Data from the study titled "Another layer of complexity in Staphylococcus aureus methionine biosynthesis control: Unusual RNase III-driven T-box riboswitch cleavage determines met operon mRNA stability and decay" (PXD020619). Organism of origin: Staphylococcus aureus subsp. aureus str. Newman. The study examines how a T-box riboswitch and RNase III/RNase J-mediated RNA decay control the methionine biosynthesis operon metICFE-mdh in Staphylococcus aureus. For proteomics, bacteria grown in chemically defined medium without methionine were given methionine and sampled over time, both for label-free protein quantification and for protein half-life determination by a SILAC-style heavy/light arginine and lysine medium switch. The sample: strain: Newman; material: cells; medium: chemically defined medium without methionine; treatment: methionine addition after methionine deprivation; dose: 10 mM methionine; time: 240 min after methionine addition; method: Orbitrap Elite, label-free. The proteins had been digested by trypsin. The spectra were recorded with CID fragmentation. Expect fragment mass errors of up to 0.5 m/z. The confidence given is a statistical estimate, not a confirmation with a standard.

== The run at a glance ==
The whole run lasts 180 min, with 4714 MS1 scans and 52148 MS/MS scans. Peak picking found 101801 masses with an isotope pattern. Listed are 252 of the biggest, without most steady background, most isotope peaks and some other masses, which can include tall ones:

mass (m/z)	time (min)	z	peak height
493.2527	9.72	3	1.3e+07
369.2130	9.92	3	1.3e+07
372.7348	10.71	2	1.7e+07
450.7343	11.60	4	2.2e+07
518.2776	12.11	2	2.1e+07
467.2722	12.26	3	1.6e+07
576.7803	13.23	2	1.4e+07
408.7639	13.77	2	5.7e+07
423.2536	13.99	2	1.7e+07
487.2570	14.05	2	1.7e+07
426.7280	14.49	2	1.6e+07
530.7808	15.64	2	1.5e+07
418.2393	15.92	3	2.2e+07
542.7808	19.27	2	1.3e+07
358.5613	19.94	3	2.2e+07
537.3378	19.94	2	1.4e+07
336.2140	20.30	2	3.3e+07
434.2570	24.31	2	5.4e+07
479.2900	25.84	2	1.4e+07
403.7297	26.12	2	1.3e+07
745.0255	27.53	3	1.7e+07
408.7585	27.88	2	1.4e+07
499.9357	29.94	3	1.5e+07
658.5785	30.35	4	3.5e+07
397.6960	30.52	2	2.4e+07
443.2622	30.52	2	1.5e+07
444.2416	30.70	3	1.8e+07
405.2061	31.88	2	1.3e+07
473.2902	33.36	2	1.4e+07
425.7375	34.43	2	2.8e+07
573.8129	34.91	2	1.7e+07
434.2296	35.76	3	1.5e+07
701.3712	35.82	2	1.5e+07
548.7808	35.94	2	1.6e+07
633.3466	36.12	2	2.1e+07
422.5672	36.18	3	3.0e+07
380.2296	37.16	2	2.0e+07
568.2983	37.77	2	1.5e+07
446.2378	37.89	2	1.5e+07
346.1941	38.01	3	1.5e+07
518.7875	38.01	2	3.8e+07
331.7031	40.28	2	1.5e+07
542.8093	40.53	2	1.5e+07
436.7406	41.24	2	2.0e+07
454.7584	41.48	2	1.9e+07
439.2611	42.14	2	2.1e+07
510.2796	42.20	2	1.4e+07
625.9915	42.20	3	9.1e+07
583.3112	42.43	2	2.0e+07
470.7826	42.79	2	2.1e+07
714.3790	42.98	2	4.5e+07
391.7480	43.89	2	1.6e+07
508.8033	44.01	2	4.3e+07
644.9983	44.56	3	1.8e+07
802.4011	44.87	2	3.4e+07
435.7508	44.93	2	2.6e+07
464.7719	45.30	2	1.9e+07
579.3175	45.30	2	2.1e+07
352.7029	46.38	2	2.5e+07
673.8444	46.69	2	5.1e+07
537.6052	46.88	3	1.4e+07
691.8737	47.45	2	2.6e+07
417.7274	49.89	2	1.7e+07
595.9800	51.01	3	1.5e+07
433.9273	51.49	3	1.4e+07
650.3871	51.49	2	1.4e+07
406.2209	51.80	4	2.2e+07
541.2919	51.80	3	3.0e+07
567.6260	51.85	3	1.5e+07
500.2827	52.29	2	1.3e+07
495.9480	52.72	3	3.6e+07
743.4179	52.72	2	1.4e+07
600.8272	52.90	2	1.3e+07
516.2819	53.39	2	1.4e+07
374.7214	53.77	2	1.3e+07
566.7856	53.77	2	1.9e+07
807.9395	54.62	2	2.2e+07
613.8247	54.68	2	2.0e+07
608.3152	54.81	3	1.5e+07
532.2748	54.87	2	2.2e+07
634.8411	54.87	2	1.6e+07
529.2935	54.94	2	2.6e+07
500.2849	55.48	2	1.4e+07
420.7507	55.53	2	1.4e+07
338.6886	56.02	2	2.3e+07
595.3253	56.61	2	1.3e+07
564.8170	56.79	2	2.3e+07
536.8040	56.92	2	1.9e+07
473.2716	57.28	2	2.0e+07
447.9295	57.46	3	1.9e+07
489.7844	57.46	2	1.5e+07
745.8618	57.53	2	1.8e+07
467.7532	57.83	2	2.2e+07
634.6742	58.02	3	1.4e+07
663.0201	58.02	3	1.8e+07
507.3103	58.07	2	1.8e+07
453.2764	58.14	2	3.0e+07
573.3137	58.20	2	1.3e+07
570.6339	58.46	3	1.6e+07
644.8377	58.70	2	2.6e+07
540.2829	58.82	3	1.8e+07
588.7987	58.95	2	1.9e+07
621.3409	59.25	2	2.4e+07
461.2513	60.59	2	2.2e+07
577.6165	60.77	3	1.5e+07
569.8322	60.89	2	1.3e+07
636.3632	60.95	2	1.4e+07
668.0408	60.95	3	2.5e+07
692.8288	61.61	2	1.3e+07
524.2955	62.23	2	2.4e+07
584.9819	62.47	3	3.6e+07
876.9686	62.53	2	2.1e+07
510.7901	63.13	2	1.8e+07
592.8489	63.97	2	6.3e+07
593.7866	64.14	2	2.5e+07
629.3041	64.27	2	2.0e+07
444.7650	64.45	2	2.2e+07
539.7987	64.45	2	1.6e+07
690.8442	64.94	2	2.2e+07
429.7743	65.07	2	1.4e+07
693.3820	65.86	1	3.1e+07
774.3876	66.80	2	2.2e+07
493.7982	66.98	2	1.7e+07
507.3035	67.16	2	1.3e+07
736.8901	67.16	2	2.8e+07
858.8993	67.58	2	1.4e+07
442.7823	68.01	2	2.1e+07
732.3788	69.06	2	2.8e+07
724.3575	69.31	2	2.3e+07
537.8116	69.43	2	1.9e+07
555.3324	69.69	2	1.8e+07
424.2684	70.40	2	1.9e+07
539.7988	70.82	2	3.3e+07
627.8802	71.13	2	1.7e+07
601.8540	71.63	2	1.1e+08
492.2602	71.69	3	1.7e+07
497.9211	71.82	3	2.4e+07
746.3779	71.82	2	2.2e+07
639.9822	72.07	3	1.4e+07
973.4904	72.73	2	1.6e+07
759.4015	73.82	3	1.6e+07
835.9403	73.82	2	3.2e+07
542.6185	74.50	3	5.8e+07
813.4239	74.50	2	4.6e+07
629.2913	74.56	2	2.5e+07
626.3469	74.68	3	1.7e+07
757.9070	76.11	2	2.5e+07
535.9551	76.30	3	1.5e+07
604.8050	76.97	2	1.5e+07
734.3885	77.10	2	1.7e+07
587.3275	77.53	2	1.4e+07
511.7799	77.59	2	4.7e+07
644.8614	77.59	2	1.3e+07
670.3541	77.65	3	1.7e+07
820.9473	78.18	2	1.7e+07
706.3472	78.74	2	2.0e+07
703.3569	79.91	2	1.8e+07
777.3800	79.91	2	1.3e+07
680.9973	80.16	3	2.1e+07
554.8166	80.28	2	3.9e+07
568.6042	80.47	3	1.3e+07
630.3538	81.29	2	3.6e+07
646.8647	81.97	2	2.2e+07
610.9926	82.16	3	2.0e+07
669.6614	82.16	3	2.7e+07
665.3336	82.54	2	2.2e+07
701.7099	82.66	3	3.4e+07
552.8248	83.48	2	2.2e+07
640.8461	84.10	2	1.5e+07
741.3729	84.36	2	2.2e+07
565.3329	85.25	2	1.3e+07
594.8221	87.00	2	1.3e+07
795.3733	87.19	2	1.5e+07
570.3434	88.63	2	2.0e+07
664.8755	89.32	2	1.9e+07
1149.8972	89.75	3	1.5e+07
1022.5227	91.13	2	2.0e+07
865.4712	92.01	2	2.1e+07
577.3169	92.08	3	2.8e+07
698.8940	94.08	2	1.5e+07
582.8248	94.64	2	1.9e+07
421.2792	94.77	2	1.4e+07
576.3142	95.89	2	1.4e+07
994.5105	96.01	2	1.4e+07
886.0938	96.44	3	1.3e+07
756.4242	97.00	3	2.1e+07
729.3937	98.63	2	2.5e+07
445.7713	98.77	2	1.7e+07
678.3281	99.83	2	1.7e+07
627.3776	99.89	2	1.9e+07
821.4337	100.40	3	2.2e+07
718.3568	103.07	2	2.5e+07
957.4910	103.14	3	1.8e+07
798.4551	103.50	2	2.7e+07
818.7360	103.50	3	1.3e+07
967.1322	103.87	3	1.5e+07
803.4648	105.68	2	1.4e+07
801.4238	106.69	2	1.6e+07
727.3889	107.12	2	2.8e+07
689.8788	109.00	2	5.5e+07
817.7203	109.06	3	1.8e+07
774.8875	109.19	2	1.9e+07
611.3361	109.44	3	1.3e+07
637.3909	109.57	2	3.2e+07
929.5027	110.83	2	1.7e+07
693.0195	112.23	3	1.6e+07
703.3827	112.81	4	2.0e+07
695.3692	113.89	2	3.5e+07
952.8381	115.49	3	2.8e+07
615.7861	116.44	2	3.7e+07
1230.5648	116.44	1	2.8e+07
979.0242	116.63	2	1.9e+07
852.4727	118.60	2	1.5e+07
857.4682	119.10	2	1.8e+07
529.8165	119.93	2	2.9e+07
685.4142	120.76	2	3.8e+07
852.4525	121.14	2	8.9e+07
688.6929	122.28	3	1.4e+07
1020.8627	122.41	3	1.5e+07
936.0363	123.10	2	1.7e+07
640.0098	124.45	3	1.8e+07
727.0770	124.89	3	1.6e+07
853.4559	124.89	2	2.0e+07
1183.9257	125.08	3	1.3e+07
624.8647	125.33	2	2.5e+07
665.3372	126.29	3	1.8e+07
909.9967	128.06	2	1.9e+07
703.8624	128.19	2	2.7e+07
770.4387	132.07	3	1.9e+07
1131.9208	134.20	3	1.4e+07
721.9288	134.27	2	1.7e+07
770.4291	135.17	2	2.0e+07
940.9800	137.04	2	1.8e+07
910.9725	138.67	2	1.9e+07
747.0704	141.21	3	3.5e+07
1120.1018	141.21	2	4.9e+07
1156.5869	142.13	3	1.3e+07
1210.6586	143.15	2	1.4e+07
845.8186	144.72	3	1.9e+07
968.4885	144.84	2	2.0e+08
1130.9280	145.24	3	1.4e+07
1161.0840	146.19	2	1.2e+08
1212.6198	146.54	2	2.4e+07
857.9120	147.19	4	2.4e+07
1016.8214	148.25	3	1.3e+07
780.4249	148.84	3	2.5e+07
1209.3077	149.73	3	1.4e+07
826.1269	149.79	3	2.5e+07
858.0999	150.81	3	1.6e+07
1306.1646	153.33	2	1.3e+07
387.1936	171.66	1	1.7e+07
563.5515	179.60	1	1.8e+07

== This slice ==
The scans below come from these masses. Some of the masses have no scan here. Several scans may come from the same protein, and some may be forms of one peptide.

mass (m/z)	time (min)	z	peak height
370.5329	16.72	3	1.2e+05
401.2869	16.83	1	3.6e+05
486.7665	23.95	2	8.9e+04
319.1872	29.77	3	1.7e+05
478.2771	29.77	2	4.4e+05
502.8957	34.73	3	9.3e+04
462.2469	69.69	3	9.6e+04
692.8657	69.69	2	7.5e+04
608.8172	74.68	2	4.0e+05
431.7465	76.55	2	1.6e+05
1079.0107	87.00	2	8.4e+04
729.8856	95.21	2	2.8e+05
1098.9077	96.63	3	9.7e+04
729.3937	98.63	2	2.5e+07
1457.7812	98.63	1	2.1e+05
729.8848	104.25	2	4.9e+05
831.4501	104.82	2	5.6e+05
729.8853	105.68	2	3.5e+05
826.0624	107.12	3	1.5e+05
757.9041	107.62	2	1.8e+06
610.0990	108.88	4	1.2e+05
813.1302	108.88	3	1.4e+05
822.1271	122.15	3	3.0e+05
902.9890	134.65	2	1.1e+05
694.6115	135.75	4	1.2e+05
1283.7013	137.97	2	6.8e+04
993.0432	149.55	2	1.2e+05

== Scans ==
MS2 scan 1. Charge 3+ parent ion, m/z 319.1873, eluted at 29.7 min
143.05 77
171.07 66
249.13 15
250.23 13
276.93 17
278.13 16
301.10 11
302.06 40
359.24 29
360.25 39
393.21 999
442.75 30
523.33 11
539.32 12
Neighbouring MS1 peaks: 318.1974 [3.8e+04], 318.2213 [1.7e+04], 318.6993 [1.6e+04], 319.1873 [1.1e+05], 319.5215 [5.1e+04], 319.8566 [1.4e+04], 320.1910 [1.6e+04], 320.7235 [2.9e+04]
Assignments:
539.32,y4
393.21,y6++
442.75,y7++
171.07,b2
143.05,a2
Sequence: AVFVNIRH
Confidence: 0.90
Other candidates: -
Source protein: Uncharacterized protein (NWMN_0947, A0A0H3K7Y9)

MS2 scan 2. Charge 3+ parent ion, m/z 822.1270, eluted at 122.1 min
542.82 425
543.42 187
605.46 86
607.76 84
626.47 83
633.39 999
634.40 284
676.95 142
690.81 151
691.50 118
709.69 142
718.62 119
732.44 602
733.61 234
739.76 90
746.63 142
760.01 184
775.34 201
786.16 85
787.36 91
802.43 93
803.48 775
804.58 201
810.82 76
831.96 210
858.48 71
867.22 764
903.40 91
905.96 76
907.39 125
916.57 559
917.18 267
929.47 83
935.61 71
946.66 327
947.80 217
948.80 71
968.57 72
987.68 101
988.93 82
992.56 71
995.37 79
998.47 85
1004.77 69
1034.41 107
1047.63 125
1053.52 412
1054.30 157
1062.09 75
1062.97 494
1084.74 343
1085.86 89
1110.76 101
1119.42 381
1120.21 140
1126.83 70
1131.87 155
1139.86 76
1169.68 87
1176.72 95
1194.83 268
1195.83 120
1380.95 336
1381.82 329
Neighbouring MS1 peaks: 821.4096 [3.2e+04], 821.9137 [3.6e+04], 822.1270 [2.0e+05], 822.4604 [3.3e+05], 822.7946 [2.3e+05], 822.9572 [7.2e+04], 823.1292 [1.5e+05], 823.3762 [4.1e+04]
Assignments:
633.39,y6
732.44,y7
803.48,y8
916.57,y9
987.68,y10
1084.74,y11
542.82,y11++
709.69,y14++
760.01,y15++
1062.97,y21++
1119.42,y22++
946.66,b9
1047.63,b10
1194.83,b11
626.47,b12++
1380.95,b13
690.81,b13++
739.76,b14++
867.22,b17++
1110.76,y22-H2O++
634.40,y6 isotope
733.61,y7 isotope
804.58,y8 isotope
947.80,b9 isotope
1085.86,y11 isotope
1195.83,b11 isotope
1381.82,b13 isotope
Sequence: IILIGEHAVTFGEPAIAVPFNAGK
Confidence: 0.99
Other candidates: -
Source protein: mevalonate kinase (mvaK1, A0A0H3KEQ1)

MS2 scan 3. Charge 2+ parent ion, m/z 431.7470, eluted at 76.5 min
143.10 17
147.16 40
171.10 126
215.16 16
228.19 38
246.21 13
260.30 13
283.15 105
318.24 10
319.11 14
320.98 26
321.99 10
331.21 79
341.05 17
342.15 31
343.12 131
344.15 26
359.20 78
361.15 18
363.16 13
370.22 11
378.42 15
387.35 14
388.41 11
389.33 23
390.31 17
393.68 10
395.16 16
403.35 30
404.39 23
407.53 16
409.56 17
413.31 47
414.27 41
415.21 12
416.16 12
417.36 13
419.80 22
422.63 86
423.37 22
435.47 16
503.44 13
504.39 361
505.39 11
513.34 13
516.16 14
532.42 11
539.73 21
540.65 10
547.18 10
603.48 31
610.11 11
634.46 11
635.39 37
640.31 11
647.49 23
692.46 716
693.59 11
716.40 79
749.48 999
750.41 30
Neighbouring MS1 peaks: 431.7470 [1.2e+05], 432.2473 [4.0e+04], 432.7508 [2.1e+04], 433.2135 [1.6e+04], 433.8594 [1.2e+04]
Assignments:
147.16,y1
504.39,y4
635.39,y5
692.46,y6
749.48,y7
171.10,b2
228.19,b3
359.20,b4
603.48,b6
716.40,b7
389.33,y3-H2O
342.15,b4-NH3
331.21,a4
422.63,precursor-H2O++
505.39,y4 isotope
693.59,y6 isotope
750.41,y7 isotope
Sequence: IGGMPFLK
Confidence: 0.99
Other candidates: -
Source protein: Uncharacterized protein (NWMN_0777, A0A0H3K6W8)

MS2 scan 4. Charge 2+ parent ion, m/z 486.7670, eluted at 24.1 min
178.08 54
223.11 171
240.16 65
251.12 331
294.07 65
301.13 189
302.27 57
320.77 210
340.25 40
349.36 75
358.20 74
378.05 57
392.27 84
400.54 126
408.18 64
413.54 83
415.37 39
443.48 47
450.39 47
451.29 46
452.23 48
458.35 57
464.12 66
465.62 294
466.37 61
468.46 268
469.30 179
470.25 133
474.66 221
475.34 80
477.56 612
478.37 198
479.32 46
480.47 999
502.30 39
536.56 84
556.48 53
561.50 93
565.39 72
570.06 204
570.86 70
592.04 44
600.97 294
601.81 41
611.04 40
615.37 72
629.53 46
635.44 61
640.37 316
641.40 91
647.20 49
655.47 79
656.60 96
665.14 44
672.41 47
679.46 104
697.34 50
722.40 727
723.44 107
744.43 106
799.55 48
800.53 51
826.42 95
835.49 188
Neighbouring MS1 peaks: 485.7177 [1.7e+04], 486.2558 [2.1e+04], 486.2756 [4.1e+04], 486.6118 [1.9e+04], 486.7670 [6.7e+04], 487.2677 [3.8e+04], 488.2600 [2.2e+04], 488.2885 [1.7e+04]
Assignments:
408.18,y3
635.44,y5
722.40,y6
835.49,y7
251.12,b2
452.23,b4
565.39,b5
679.46,b6
826.42,b7
223.11,a2
477.56,precursor-H2O++
723.44,y6 isotope
Sequence: HLSNINFK
Confidence: 0.95
Other candidates: -
Source protein: Phosphosugar-binding transcriptional regulator RpiR family protein (NWMN_2217, A0A0H3KA41)

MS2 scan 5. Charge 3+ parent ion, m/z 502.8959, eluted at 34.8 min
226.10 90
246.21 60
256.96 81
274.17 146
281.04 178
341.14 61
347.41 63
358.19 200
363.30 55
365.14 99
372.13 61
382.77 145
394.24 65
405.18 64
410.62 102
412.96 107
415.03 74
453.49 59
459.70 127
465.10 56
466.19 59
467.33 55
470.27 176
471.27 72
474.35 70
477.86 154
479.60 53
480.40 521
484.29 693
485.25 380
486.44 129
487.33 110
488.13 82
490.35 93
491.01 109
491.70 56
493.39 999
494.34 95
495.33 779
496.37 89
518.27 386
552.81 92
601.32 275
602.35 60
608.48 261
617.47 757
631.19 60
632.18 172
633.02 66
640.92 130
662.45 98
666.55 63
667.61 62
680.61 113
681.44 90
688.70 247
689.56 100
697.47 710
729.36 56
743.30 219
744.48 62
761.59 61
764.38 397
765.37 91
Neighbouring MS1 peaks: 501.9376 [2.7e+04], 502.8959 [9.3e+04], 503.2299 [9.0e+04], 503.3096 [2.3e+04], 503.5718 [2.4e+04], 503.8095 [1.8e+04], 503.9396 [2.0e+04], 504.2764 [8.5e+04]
Assignments:
470.27,y4
601.32,y5
764.38,y6
382.77,y6++
495.33,y8++
552.81,y9++
617.47,y10++
697.47,y11++
274.17,b2
518.27,b4
743.30,b6
372.13,b6++
631.19,b10++
471.27,y4 isotope
602.35,y5 isotope
744.48,b6 isotope
765.37,y6 isotope
Sequence: LC(+57.02)EDPQYMSHVK
Confidence: 0.99
Other candidates: -
Source protein: mevalonate kinase (mvaK1, A0A0H3KEQ1)

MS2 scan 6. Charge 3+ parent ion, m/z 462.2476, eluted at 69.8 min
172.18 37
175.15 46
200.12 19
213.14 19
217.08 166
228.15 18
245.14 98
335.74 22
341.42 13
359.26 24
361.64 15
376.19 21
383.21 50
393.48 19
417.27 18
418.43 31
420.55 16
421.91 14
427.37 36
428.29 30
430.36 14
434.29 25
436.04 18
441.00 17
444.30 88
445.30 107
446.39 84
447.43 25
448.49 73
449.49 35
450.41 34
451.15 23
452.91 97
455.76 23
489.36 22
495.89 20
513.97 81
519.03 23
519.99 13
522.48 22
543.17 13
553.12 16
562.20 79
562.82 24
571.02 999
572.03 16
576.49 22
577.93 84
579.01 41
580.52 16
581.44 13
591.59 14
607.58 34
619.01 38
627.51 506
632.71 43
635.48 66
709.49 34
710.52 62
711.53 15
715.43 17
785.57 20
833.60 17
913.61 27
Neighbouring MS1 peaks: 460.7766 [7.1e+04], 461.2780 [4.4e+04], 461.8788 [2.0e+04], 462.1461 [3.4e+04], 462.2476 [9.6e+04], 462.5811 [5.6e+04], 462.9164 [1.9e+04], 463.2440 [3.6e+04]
Assignments:
335.74,y6++
913.61,y8
513.97,y9++
571.02,y10++
627.51,y11++
245.14,b2
359.26,b3
576.49,b10++
444.30,a4
217.08,a2 or y2-NH3
Sequence: MLNIQDVSHLSK
Confidence: 0.99
Other candidates: -
Source protein: Uncharacterized protein (NWMN_0777, A0A0H3K6W8)

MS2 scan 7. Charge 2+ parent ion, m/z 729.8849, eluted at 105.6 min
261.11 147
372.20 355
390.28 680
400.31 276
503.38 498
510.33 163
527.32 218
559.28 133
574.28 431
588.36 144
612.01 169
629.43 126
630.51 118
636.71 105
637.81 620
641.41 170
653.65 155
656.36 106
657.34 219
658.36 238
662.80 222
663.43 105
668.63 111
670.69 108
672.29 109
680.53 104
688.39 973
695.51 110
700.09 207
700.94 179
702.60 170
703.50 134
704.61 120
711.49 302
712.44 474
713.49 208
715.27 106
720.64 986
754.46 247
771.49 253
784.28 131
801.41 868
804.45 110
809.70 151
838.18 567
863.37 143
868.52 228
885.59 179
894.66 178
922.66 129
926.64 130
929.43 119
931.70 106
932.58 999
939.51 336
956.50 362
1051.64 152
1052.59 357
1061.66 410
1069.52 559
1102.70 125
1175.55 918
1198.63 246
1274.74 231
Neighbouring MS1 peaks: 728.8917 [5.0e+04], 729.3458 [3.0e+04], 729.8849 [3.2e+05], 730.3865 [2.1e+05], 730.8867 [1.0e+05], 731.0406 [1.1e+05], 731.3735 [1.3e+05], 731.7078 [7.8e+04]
Assignments:
261.11,y2
390.28,y3
503.38,y4
574.28,y5
688.39,y6
801.41,y7
932.58,y8
1061.66,y9
1175.55,y10
588.36,y10++
1274.74,y11
637.81,y11++
527.32,b5
658.36,b6
771.49,b7
885.59,b8
956.50,b9
1069.52,b10
1198.63,b11
372.20,y3-H2O
510.33,b5-NH3
641.41,b6-NH3
754.46,b7-NH3
868.52,b8-NH3
1051.64,b10-H2O
720.64,precursor-H2O++
Sequence: LAVNEMLNAIQ(+0.98)NK
Confidence: 0.95
Other candidates: -
Source protein: Protein/nucleic acid deglycase HchA (hchA, A6QEK3)

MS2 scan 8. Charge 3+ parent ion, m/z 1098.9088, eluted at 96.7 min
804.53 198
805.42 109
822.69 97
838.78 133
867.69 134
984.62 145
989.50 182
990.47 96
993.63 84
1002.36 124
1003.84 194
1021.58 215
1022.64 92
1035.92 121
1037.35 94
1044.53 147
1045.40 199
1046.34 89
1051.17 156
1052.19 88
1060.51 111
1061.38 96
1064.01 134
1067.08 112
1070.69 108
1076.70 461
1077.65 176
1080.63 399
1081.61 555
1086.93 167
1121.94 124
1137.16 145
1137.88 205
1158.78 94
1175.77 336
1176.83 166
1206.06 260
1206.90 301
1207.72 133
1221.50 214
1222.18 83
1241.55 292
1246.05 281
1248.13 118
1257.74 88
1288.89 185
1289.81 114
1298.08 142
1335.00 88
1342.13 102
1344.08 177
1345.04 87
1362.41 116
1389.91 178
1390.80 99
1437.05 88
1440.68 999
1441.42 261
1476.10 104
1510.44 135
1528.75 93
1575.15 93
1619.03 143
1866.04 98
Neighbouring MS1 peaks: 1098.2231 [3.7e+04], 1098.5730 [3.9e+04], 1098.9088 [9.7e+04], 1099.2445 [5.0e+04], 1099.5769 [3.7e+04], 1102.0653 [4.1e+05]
Assignments:
804.53,y6
1076.70,y9
1175.77,y10
1288.89,y11
1389.91,y12
1619.03,y14
867.69,y15++
1137.16,y21++
1206.06,y22++
1241.55,y23++
1298.08,y24++
1021.58,b9
1206.90,b11
838.78,b16++
1003.84,b19++
1246.05,b24++
1344.08,b26++
1437.05,b27++
1510.44,b28++
1051.17,b20-H2O++
993.63,a9
1060.51,b10-H2O or b20++
805.42,y6 isotope
1022.64,b9 isotope
1077.65,y9 isotope
1176.83,y10 isotope
1207.72,b11 isotope
1289.81,y11 isotope
Sequence: ANWAEQIAHGKPSGIDTQTIVSGKPVWFQK isolated at M+1
Confidence: 0.20
Other candidates: ANWAEQ(+0.98)IAHGKPSGIDTQTIVSGKPVWFQK 0.20; AN(+0.98)WAEQIAHGKPSGIDTQTIVSGKPVWFQK 0.20; ANWAEQIAHGKPSGIDTQ(+0.98)TIVSGKPVWFQK 0.05
Source protein: mevalonate kinase (mvaK1, A0A0H3KEQ1), if the peptide is right

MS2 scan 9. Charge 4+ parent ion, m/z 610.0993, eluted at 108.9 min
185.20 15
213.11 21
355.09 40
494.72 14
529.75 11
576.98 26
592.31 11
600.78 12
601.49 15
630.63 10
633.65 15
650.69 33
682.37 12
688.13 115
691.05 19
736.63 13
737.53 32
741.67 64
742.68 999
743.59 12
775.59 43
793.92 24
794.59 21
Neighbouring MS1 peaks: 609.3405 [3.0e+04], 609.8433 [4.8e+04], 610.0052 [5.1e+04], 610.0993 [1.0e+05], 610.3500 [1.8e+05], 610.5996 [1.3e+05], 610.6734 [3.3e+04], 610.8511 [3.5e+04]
Assignments:
355.09,y6++
576.98,y10++
741.67,y13++
650.69,y17+++
688.13,y18+++
742.68,y19+++
775.59,y20+++
213.11,b2
Sequence: LVYIKEPITDLSLENIQAHLK
Confidence: 0.99
Other candidates: -
Source protein: Uncharacterized protein (NWMN_0777, A0A0H3K6W8)

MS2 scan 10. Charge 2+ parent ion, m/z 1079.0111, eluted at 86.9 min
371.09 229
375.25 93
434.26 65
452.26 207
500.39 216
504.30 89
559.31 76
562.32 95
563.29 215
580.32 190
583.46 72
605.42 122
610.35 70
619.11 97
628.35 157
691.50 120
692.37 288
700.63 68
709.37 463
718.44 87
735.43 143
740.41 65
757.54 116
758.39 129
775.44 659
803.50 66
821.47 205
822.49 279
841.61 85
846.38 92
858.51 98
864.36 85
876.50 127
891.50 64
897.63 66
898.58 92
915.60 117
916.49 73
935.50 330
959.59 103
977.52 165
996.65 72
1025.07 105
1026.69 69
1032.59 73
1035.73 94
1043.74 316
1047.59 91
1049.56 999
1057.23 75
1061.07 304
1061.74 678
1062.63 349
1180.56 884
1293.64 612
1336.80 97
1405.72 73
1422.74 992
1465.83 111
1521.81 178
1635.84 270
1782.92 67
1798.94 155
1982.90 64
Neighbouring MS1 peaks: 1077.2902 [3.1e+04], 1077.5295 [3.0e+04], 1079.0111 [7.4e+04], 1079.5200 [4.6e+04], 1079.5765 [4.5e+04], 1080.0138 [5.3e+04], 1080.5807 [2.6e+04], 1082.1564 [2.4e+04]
Assignments:
375.25,y3
605.42,y5
692.37,y6
821.47,y7
935.50,y8
1049.56,y9
1180.56,y10
1293.64,y11
1422.74,y12
1521.81,y13
1635.84,y14
1798.94,y15
1043.74,y18++
735.43,b7
864.36,b8
977.52,b9
1336.80,b12
1465.83,b13
1782.92,b16
1982.90,b18
803.50,y7-H2O
1032.59,y9-NH3
1405.72,y12-NH3
718.44,b7-NH3
846.38,b8-H2O
959.59,b9-H2O
504.30,y4 or b5-H2O
Sequence: ASSIYNVELMNNESTESLR
Confidence: 0.99
Other candidates: -
Source protein: Phosphosugar-binding transcriptional regulator RpiR family protein (NWMN_2217, A0A0H3KA41)

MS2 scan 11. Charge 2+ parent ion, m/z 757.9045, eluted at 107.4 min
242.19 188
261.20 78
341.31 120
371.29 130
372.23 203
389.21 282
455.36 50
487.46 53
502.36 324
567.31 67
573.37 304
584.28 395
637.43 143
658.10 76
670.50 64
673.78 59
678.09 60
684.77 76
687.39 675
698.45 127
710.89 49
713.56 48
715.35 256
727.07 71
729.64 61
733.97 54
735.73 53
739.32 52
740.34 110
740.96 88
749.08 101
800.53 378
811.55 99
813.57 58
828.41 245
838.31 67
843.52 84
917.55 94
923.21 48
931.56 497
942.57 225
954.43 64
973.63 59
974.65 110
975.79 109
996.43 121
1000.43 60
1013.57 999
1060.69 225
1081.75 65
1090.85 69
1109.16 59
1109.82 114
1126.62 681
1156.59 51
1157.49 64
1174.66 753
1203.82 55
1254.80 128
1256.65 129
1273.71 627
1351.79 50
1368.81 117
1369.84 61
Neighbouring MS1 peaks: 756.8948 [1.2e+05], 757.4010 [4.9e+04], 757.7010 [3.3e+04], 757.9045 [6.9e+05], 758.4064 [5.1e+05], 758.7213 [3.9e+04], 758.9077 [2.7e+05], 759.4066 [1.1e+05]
Relative to scan 7, this peptide measures about 56.04 Da heavier. Recurring here: scan 7's y2 and y11++. Moved by the same mass: scan 7's b11 to 1254.80.
Assignments:
261.20,y2
389.21,y3
502.36,y4
573.37,y5
687.39,y6
800.53,y7
931.56,y8
1060.69,y9
1174.66,y10
1273.71,y11
637.43,y11++
242.19,b2
341.31,b3
455.36,b4
584.28,b5
715.35,b6
828.41,b7
942.57,b8
1013.57,b9
1126.62,b10
1254.80,b11
1368.81,b12
371.29,y3-H2O
372.23,y3-NH3
670.50,y6-NH3
1156.59,y10-H2O
1256.65,y11-NH3
567.31,b5-NH3
698.45,b6-NH3
811.55,b7-NH3
1351.79,b12-NH3
749.08,precursor-H2O++
1369.84,b12 isotope
Sequence: (+57.02)-LAVNEMLNAIQNK
Confidence: 0.70
Other candidates: -
Source protein: Protein/nucleic acid deglycase HchA (hchA, A6QEK3), if the peptide is right

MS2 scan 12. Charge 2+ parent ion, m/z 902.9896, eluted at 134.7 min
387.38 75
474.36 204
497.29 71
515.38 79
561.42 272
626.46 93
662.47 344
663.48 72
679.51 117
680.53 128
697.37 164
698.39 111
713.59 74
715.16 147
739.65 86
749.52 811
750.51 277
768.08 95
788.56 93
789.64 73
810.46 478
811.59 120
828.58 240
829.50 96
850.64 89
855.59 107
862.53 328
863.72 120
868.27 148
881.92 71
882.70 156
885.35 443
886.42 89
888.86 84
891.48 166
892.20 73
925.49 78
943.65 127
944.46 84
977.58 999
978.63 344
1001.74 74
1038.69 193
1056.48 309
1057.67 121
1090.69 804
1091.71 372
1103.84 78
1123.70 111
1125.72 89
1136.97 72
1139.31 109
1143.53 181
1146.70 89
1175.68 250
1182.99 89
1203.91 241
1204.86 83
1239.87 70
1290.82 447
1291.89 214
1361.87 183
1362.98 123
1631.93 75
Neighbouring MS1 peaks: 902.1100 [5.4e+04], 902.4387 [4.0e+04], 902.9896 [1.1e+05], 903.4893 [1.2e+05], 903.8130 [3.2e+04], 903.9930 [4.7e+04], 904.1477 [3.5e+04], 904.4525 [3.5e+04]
Assignments:
387.38,y3
474.36,y4
561.42,y5
662.47,y6
749.52,y7
862.53,y8
977.58,y9
1090.69,y10
1203.91,y11
1290.82,y12
1361.87,y13
515.38,b5
828.58,b8
943.65,b9
1143.53,b11
850.64,y16-H2O++
497.29,b5-H2O
697.37,b7-H2O
810.46,b8-H2O
925.49,b9-H2O
1038.69,b10-H2O
1125.72,b11-H2O
663.48,y6 isotope
750.51,y7 isotope
811.59,b8-H2O isotope
829.50,b8 isotope
863.72,y8 isotope
944.46,b9 isotope
978.63,y9 isotope
1091.71,y10 isotope
1204.86,y11 isotope
1291.89,y12 isotope
1362.98,y13 isotope
Sequence: SQDLASLLDISTSSVIR
Confidence: 0.99
Other candidates: -
Source protein: Phosphosugar-binding transcriptional regulator RpiR family protein (NWMN_2217, A0A0H3KA41)

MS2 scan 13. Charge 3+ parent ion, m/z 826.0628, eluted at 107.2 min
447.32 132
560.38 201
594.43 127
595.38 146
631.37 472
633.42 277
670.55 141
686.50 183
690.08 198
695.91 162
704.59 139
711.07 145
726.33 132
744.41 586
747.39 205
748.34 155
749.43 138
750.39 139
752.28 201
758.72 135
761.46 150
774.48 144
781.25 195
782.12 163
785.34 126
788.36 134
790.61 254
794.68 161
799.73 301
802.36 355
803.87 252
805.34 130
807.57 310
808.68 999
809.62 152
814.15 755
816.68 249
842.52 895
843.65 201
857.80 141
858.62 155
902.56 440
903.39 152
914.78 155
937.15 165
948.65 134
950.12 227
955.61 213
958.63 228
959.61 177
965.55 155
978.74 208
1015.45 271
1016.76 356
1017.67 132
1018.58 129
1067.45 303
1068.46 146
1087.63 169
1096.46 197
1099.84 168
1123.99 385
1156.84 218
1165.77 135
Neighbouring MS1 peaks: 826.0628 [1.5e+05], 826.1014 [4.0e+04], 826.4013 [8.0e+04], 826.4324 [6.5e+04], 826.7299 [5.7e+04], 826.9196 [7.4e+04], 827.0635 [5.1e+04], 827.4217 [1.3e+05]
Assignments:
447.32,y3
560.38,y4
631.37,y5
744.41,y6
958.63,y8
1087.63,y9
747.39,y12++
937.15,y15++
1016.76,y16++
1067.45,y17++
1123.99,y18++
1015.45,b17++
802.36,b7-H2O
950.12,b16-H2O++
1165.77,b19++ or y19-H2O++
959.61,y8 isotope
Sequence: QTITC(+57.02)TDYKYDEDVLALWNK
Confidence: 0.99
Other candidates: -
Source protein: Uncharacterized protein (NWMN_0777, A0A0H3K6W8)

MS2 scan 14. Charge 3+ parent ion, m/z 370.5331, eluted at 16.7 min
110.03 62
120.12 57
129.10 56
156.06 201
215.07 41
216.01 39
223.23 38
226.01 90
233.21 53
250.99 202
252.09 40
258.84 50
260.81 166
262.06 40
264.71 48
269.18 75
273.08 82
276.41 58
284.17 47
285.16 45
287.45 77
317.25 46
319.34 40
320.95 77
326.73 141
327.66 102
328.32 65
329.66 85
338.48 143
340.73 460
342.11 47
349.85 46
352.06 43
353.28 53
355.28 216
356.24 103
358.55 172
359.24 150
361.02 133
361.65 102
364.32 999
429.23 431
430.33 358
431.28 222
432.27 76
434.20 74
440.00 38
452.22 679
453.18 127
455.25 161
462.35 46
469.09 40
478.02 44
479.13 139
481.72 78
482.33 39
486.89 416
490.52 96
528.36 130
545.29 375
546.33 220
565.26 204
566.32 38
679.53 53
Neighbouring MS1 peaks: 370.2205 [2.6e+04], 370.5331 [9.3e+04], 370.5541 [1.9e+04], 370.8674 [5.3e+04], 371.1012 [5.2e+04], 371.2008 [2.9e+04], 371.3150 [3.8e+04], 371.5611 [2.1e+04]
Compared with scan 4, this peptide measures about 137.06 Da heavier. Shared peaks include scan 4's b4 and b5. Shifted by that mass: that scan's y3 to 545.29 (y4 here).
Assignments:
156.06,y1
284.17,y2
431.28,y3
545.29,y4
273.08,y4++
329.66,y5++
486.89,y8++
452.22,b4
565.26,b5
434.20,b4-H2O
223.23,a2
120.12,immonium F
432.27,y3 isotope
453.18,b4 isotope
566.32,b5 isotope
Sequence: HLSNINFKH
Confidence: 0.99
Other candidates: -
Source protein: Phosphosugar-binding transcriptional regulator RpiR family protein (NWMN_2217, A0A0H3KA41)

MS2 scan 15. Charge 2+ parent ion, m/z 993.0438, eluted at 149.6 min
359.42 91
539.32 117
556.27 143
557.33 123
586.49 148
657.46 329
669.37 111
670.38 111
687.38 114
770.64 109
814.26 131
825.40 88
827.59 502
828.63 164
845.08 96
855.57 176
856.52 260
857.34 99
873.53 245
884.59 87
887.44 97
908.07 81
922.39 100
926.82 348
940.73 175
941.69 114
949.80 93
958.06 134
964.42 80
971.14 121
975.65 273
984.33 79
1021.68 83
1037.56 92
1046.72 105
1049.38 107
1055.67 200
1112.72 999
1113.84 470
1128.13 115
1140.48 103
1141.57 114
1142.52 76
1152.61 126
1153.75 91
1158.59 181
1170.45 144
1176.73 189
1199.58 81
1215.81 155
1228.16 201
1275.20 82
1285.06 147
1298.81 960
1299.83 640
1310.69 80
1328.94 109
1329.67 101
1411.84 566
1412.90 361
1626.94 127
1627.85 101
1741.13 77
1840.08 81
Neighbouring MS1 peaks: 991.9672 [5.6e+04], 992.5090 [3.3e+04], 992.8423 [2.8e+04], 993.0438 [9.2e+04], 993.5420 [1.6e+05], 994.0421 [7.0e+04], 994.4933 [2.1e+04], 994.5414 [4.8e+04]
Assignments:
359.42,y3
586.49,y5
657.46,y6
770.64,y7
827.59,y8
940.73,y9
1055.67,y10
1112.72,y11
1298.81,y12
1411.84,y13
687.38,b7
873.53,b8
1158.59,b11
1626.94,b16
926.82,y18-H2O++
556.27,b6-H2O
669.37,b7-H2O
670.38,b7-NH3
855.57,b8-H2O
856.52,b8-NH3
1141.57,b11-NH3
1310.69,b13-H2O
984.33,precursor-H2O++
828.63,y8 isotope
857.34,b8-NH3 isotope
941.69,y9 isotope
1113.84,y11 isotope
1142.52,b11-NH3 isotope
1299.83,y12 isotope
1412.90,y13 isotope
1627.85,b16 isotope
Sequence: DGNSSIIWGDLGIANILVK
Confidence: 0.99
Other candidates: -
Source protein: Uncharacterized protein (NWMN_0777, A0A0H3K6W8)

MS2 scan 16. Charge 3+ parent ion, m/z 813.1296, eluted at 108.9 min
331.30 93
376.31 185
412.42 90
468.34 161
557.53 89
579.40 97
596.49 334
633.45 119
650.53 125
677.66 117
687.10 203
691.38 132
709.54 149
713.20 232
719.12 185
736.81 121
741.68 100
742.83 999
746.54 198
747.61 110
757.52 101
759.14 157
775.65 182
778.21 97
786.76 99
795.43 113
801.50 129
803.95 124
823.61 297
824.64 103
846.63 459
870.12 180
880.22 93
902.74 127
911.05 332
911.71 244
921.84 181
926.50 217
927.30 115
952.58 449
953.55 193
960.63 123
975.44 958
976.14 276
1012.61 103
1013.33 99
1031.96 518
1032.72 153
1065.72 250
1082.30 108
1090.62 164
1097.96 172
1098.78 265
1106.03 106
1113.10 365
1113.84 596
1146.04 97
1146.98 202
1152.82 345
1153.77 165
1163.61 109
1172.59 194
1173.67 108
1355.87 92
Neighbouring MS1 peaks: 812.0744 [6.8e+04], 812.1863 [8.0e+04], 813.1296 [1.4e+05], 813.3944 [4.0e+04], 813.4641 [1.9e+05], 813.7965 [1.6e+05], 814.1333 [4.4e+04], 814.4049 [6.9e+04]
Assignments:
468.34,y4
596.49,y5
709.54,y6
823.61,y7
412.42,y7++
952.58,y8
1065.72,y9
1152.82,y10
633.45,y11++
741.68,y13++
846.63,y15++
911.05,y16++
975.44,y17++
1031.96,y18++
1113.10,y19++
742.83,y19+++
376.31,b3
746.54,b6
687.10,b12++
921.84,b16++
579.40,y5-NH3
747.61,b6 isotope
824.64,y7 isotope
953.55,y8 isotope
1153.77,y10 isotope
Sequence: LVYIKEPITDLSLENIQAHLK
Confidence: 0.99
Other candidates: -
Source protein: Uncharacterized protein (NWMN_0777, A0A0H3K6W8)

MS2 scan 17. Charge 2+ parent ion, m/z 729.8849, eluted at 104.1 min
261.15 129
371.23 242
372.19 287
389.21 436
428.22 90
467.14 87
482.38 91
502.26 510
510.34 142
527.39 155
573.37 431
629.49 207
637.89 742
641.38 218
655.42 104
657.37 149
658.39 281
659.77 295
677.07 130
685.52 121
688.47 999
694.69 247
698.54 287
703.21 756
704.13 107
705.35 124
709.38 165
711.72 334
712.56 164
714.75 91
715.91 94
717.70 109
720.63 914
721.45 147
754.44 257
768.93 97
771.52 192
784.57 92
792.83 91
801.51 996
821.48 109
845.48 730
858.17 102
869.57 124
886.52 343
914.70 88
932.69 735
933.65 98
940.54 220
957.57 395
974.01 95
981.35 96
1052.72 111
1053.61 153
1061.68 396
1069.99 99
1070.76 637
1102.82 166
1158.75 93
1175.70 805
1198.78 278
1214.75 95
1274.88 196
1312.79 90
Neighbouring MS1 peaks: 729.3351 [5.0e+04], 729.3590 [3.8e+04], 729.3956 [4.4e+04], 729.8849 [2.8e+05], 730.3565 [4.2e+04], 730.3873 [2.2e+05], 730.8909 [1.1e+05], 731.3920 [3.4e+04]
Same precursor as scan 7, but 2 min earlier. A modification may sit on another residue here, which would move the fragments between the two sites. Recurring here: scan 7's y2, y6, y7, y8, y9, y10, y11 and y11++.
Assignments:
261.15,y2
389.21,y3
502.26,y4
573.37,y5
688.47,y6
801.51,y7
932.69,y8
467.14,y8++
1061.68,y9
1175.70,y10
1274.88,y11
637.89,y11++
527.39,b5
658.39,b6
771.52,b7
886.52,b8
957.57,b9
1070.76,b10
1198.78,b11
1312.79,b12
371.23,y3-H2O
372.19,y3-NH3
784.57,y7-NH3
510.34,b5-NH3
641.38,b6-NH3
754.44,b7-NH3
869.57,b8-NH3
940.54,b9-NH3
1052.72,b10-H2O
1053.61,b10-NH3
720.63,precursor-H2O++
933.65,y8 isotope
Sequence: LAVNEMLN(+0.98)AIQNK
Confidence: 0.99
Other candidates: -
Source protein: Protein/nucleic acid deglycase HchA (hchA, A6QEK3)

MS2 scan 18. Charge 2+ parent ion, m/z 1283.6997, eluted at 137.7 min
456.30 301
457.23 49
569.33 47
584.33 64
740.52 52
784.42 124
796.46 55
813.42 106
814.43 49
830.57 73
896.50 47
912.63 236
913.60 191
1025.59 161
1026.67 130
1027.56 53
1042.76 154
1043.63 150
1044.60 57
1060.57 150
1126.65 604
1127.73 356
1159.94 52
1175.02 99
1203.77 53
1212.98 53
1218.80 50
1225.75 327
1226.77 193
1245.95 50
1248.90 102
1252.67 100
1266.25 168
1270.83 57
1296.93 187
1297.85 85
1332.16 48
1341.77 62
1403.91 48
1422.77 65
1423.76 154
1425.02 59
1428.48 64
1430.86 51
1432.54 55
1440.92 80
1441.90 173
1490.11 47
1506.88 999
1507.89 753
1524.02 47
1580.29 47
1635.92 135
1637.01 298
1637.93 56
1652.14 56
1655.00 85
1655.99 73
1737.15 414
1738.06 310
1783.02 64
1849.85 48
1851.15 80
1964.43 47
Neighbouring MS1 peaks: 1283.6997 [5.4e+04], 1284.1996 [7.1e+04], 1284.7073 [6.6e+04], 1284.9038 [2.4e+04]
Assignments:
456.30,y4
569.33,y5
784.42,y7
912.63,y8
1025.59,y9
1126.65,y10
1225.75,y11
1296.93,y12
1506.88,y14
1635.92,y15
1737.15,y16
830.57,b7
1060.57,b9
1270.83,b11
1341.77,b12
1440.92,b13
1655.00,b15
1783.02,b16
813.42,b7-NH3
1252.67,b11-H2O
1422.77,b13-H2O
1423.76,b13-NH3
1637.01,b15-H2O
457.23,y4 isotope
814.43,b7-NH3 isotope
1026.67,y9 isotope
1127.73,y10 isotope
1226.77,y11 isotope
1297.85,y12 isotope
1507.89,y14 isotope
1655.99,b15 isotope
1738.06,y16 isotope
Sequence: FVELNNITEPLAVTIQTNLPPSR
Confidence: 0.99
Other candidates: -
Source protein: mevalonate kinase (mvaK1, A0A0H3KEQ1)

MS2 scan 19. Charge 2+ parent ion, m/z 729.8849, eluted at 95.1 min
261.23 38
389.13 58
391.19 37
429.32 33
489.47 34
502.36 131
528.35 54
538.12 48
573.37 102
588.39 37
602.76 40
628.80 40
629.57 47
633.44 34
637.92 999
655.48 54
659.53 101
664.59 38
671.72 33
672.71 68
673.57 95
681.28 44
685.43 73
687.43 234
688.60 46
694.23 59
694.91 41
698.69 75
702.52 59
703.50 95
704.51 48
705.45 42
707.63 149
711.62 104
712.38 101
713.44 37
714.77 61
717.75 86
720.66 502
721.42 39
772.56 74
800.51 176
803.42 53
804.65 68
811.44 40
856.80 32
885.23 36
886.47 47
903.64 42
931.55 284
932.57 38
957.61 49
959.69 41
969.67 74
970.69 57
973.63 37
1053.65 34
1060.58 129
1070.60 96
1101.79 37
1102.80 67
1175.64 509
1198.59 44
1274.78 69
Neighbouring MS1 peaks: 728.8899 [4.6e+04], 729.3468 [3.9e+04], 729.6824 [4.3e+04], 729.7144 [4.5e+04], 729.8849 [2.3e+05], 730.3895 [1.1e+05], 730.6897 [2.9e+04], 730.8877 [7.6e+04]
The same precursor as scan 7, but 11 min earlier. A modification may sit on another residue here, which would move the fragments between the two sites. Shared peaks include scan 7's b11, y2, y10, y10++, y11 and y11++.
Assignments:
261.23,y2
389.13,y3
502.36,y4
573.37,y5
687.43,y6
800.51,y7
931.55,y8
1060.58,y9
1175.64,y10
588.39,y10++
1274.78,y11
637.92,y11++
673.57,y12++
528.35,b5
659.53,b6
772.56,b7
886.47,b8
957.61,b9
1070.60,b10
1198.59,b11
1053.65,b10-NH3
720.66,precursor-H2O++
688.60,y6 isotope
932.57,y8 isotope
Sequence: LAVN(+0.98)EMLNAIQNK
Confidence: 0.99
Other candidates: -
Source protein: Protein/nucleic acid deglycase HchA (hchA, A6QEK3)

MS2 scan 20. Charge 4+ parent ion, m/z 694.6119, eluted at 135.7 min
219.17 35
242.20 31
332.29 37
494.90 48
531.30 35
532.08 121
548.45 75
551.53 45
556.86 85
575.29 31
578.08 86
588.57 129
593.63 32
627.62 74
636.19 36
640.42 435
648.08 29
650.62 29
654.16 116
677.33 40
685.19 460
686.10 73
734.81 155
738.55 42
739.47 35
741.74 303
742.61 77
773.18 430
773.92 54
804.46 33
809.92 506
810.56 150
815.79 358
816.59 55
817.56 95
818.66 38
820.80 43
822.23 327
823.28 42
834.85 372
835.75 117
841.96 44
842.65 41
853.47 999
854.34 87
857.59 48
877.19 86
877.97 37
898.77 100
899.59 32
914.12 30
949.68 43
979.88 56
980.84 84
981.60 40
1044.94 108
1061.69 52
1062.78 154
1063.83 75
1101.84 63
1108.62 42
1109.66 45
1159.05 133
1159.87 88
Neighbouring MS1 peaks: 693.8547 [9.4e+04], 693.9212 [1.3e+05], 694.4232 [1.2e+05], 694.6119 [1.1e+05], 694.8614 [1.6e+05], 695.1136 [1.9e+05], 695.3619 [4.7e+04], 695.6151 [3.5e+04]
Assignments:
578.08,y9++
685.19,y11++
741.74,y12++
834.85,y13++
556.86,y13+++
898.77,y14++
1044.94,y16++
734.81,y17+++
1159.05,y18++
773.18,y18+++
815.79,y19+++
877.19,y21+++
219.17,b2
332.29,b3
575.29,b5
817.56,b7
1108.62,b9
818.66,b7 isotope
Sequence: FALQDLEYQWIDVTQHQFKPIR
Confidence: 0.99
Other candidates: -
Source protein: FMN-dependent NADPH-azoreductase (NWMN_0573, A0A0H3K7B5)

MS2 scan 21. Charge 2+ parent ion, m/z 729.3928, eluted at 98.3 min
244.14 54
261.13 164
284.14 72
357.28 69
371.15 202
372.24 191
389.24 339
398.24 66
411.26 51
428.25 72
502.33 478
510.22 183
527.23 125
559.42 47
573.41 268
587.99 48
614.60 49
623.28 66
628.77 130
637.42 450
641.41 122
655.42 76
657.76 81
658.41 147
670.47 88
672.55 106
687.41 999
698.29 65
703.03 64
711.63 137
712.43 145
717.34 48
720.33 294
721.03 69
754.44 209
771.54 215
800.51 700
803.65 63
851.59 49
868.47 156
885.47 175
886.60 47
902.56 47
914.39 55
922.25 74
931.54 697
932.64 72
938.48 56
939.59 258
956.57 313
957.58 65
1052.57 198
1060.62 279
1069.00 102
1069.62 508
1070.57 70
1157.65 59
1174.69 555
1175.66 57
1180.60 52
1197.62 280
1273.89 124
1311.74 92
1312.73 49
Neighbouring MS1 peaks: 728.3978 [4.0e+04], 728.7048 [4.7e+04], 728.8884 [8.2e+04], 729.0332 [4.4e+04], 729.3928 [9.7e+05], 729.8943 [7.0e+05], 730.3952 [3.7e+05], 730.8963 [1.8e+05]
Relative to scan 7, the neutral mass is about 0.98 Da lighter. The peaks in common include that scan's b6, b7, b8, b9, b10, y2, y10++ and y11++.
Assignments:
261.13,y2
389.24,y3
502.33,y4
573.41,y5
687.41,y6
800.51,y7
931.54,y8
1060.62,y9
1174.69,y10
587.99,y10++
1273.89,y11
637.42,y11++
284.14,b3
398.24,b4
527.23,b5
658.41,b6
771.54,b7
885.47,b8
956.57,b9
1069.62,b10
1197.62,b11
1311.74,b12
244.14,y2-NH3
371.15,y3-H2O
670.47,y6-NH3
1157.65,y10-NH3
510.22,b5-NH3
641.41,b6-NH3
754.44,b7-NH3
868.47,b8-NH3
938.48,b9-H2O
939.59,b9-NH3
1052.57,b10-NH3
1180.60,b11-NH3
720.33,precursor-H2O++
886.60,b8 isotope
932.64,y8 isotope
957.58,b9 isotope
1070.57,b10 isotope
1175.66,y10 isotope
1312.73,b12 isotope
Sequence: LAVNEMLNAIQNK
Confidence: 0.99
Other candidates: -
Source protein: Protein/nucleic acid deglycase HchA (hchA, A6QEK3)

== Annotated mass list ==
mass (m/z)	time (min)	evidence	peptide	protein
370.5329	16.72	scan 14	HLSNINFKH	Phosphosugar-binding transcriptional regulator RpiR family protein (A0A0H3KA41)
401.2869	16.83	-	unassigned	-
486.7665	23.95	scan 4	HLSNINFK	Phosphosugar-binding transcriptional regulator RpiR family protein (A0A0H3KA41)
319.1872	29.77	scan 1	AVFVNIRH	Uncharacterized protein (A0A0H3K7Y9)
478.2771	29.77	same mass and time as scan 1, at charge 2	AVFVNIRH	Uncharacterized protein (A0A0H3K7Y9)
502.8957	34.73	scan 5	LC(+57.02)EDPQYMSHVK	mvaK1
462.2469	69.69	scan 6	MLNIQDVSHLSK	Uncharacterized protein (A0A0H3K6W8)
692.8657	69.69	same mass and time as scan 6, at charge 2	MLNIQDVSHLSK	Uncharacterized protein (A0A0H3K6W8)
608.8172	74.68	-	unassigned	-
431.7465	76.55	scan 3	IGGMPFLK	Uncharacterized protein (A0A0H3K6W8)
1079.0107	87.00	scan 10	ASSIYNVELMNNESTESLR	Phosphosugar-binding transcriptional regulator RpiR family protein (A0A0H3KA41)
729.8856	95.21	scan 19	LAVN(+0.98)EMLNAIQNK	hchA
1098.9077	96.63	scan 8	ANWAEQIAHGKPSGIDTQTIVSGKPVWFQK isolated at M+1 (only a guess)	mvaK1, if the peptide is right
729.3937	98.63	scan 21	LAVNEMLNAIQNK	hchA
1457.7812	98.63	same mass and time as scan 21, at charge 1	LAVNEMLNAIQNK	hchA
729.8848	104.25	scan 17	LAVNEMLN(+0.98)AIQNK	hchA
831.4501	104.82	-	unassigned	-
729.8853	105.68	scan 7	LAVNEMLNAIQ(+0.98)NK	hchA
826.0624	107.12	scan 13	QTITC(+57.02)TDYKYDEDVLALWNK	Uncharacterized protein (A0A0H3K6W8)
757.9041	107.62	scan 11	(+57.02)-LAVNEMLNAIQNK (uncertain)	hchA, if the peptide is right
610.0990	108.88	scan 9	LVYIKEPITDLSLENIQAHLK	Uncharacterized protein (A0A0H3K6W8)
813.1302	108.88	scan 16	LVYIKEPITDLSLENIQAHLK	Uncharacterized protein (A0A0H3K6W8)
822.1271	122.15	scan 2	IILIGEHAVTFGEPAIAVPFNAGK	mvaK1
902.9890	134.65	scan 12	SQDLASLLDISTSSVIR	Phosphosugar-binding transcriptional regulator RpiR family protein (A0A0H3KA41)
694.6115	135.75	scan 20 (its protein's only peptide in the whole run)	FALQDLEYQWIDVTQHQFKPIR	FMN-dependent NADPH-azoreductase (A0A0H3K7B5) (rests on one peptide)
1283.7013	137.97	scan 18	FVELNNITEPLAVTIQTNLPPSR	mvaK1
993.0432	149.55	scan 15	DGNSSIIWGDLGIANILVK	Uncharacterized protein (A0A0H3K6W8)

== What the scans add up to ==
- Scans 2, 5 and 18: 3 peptides of mevalonate kinase (mvaK1, A0A0H3KEQ1). These scans cover residues 13-36, 75-97 and 195-206 of its 306 residues. Scan 8 may belong here too.
- Scans 3, 6, 9, 13, 15 and 16: 5 peptides of Uncharacterized protein (NWMN_0777, A0A0H3K6W8). These scans cover residues 1-12, 53-60, 125-145, 169-188 and 255-273 of its 292 residues.
- Scans 4, 10, 12 and 14: 4 peptides of Phosphosugar-binding transcriptional regulator RpiR family protein (NWMN_2217, A0A0H3KA41). These scans cover residues 38-54, 78-96 and 282-290 of its 290 residues.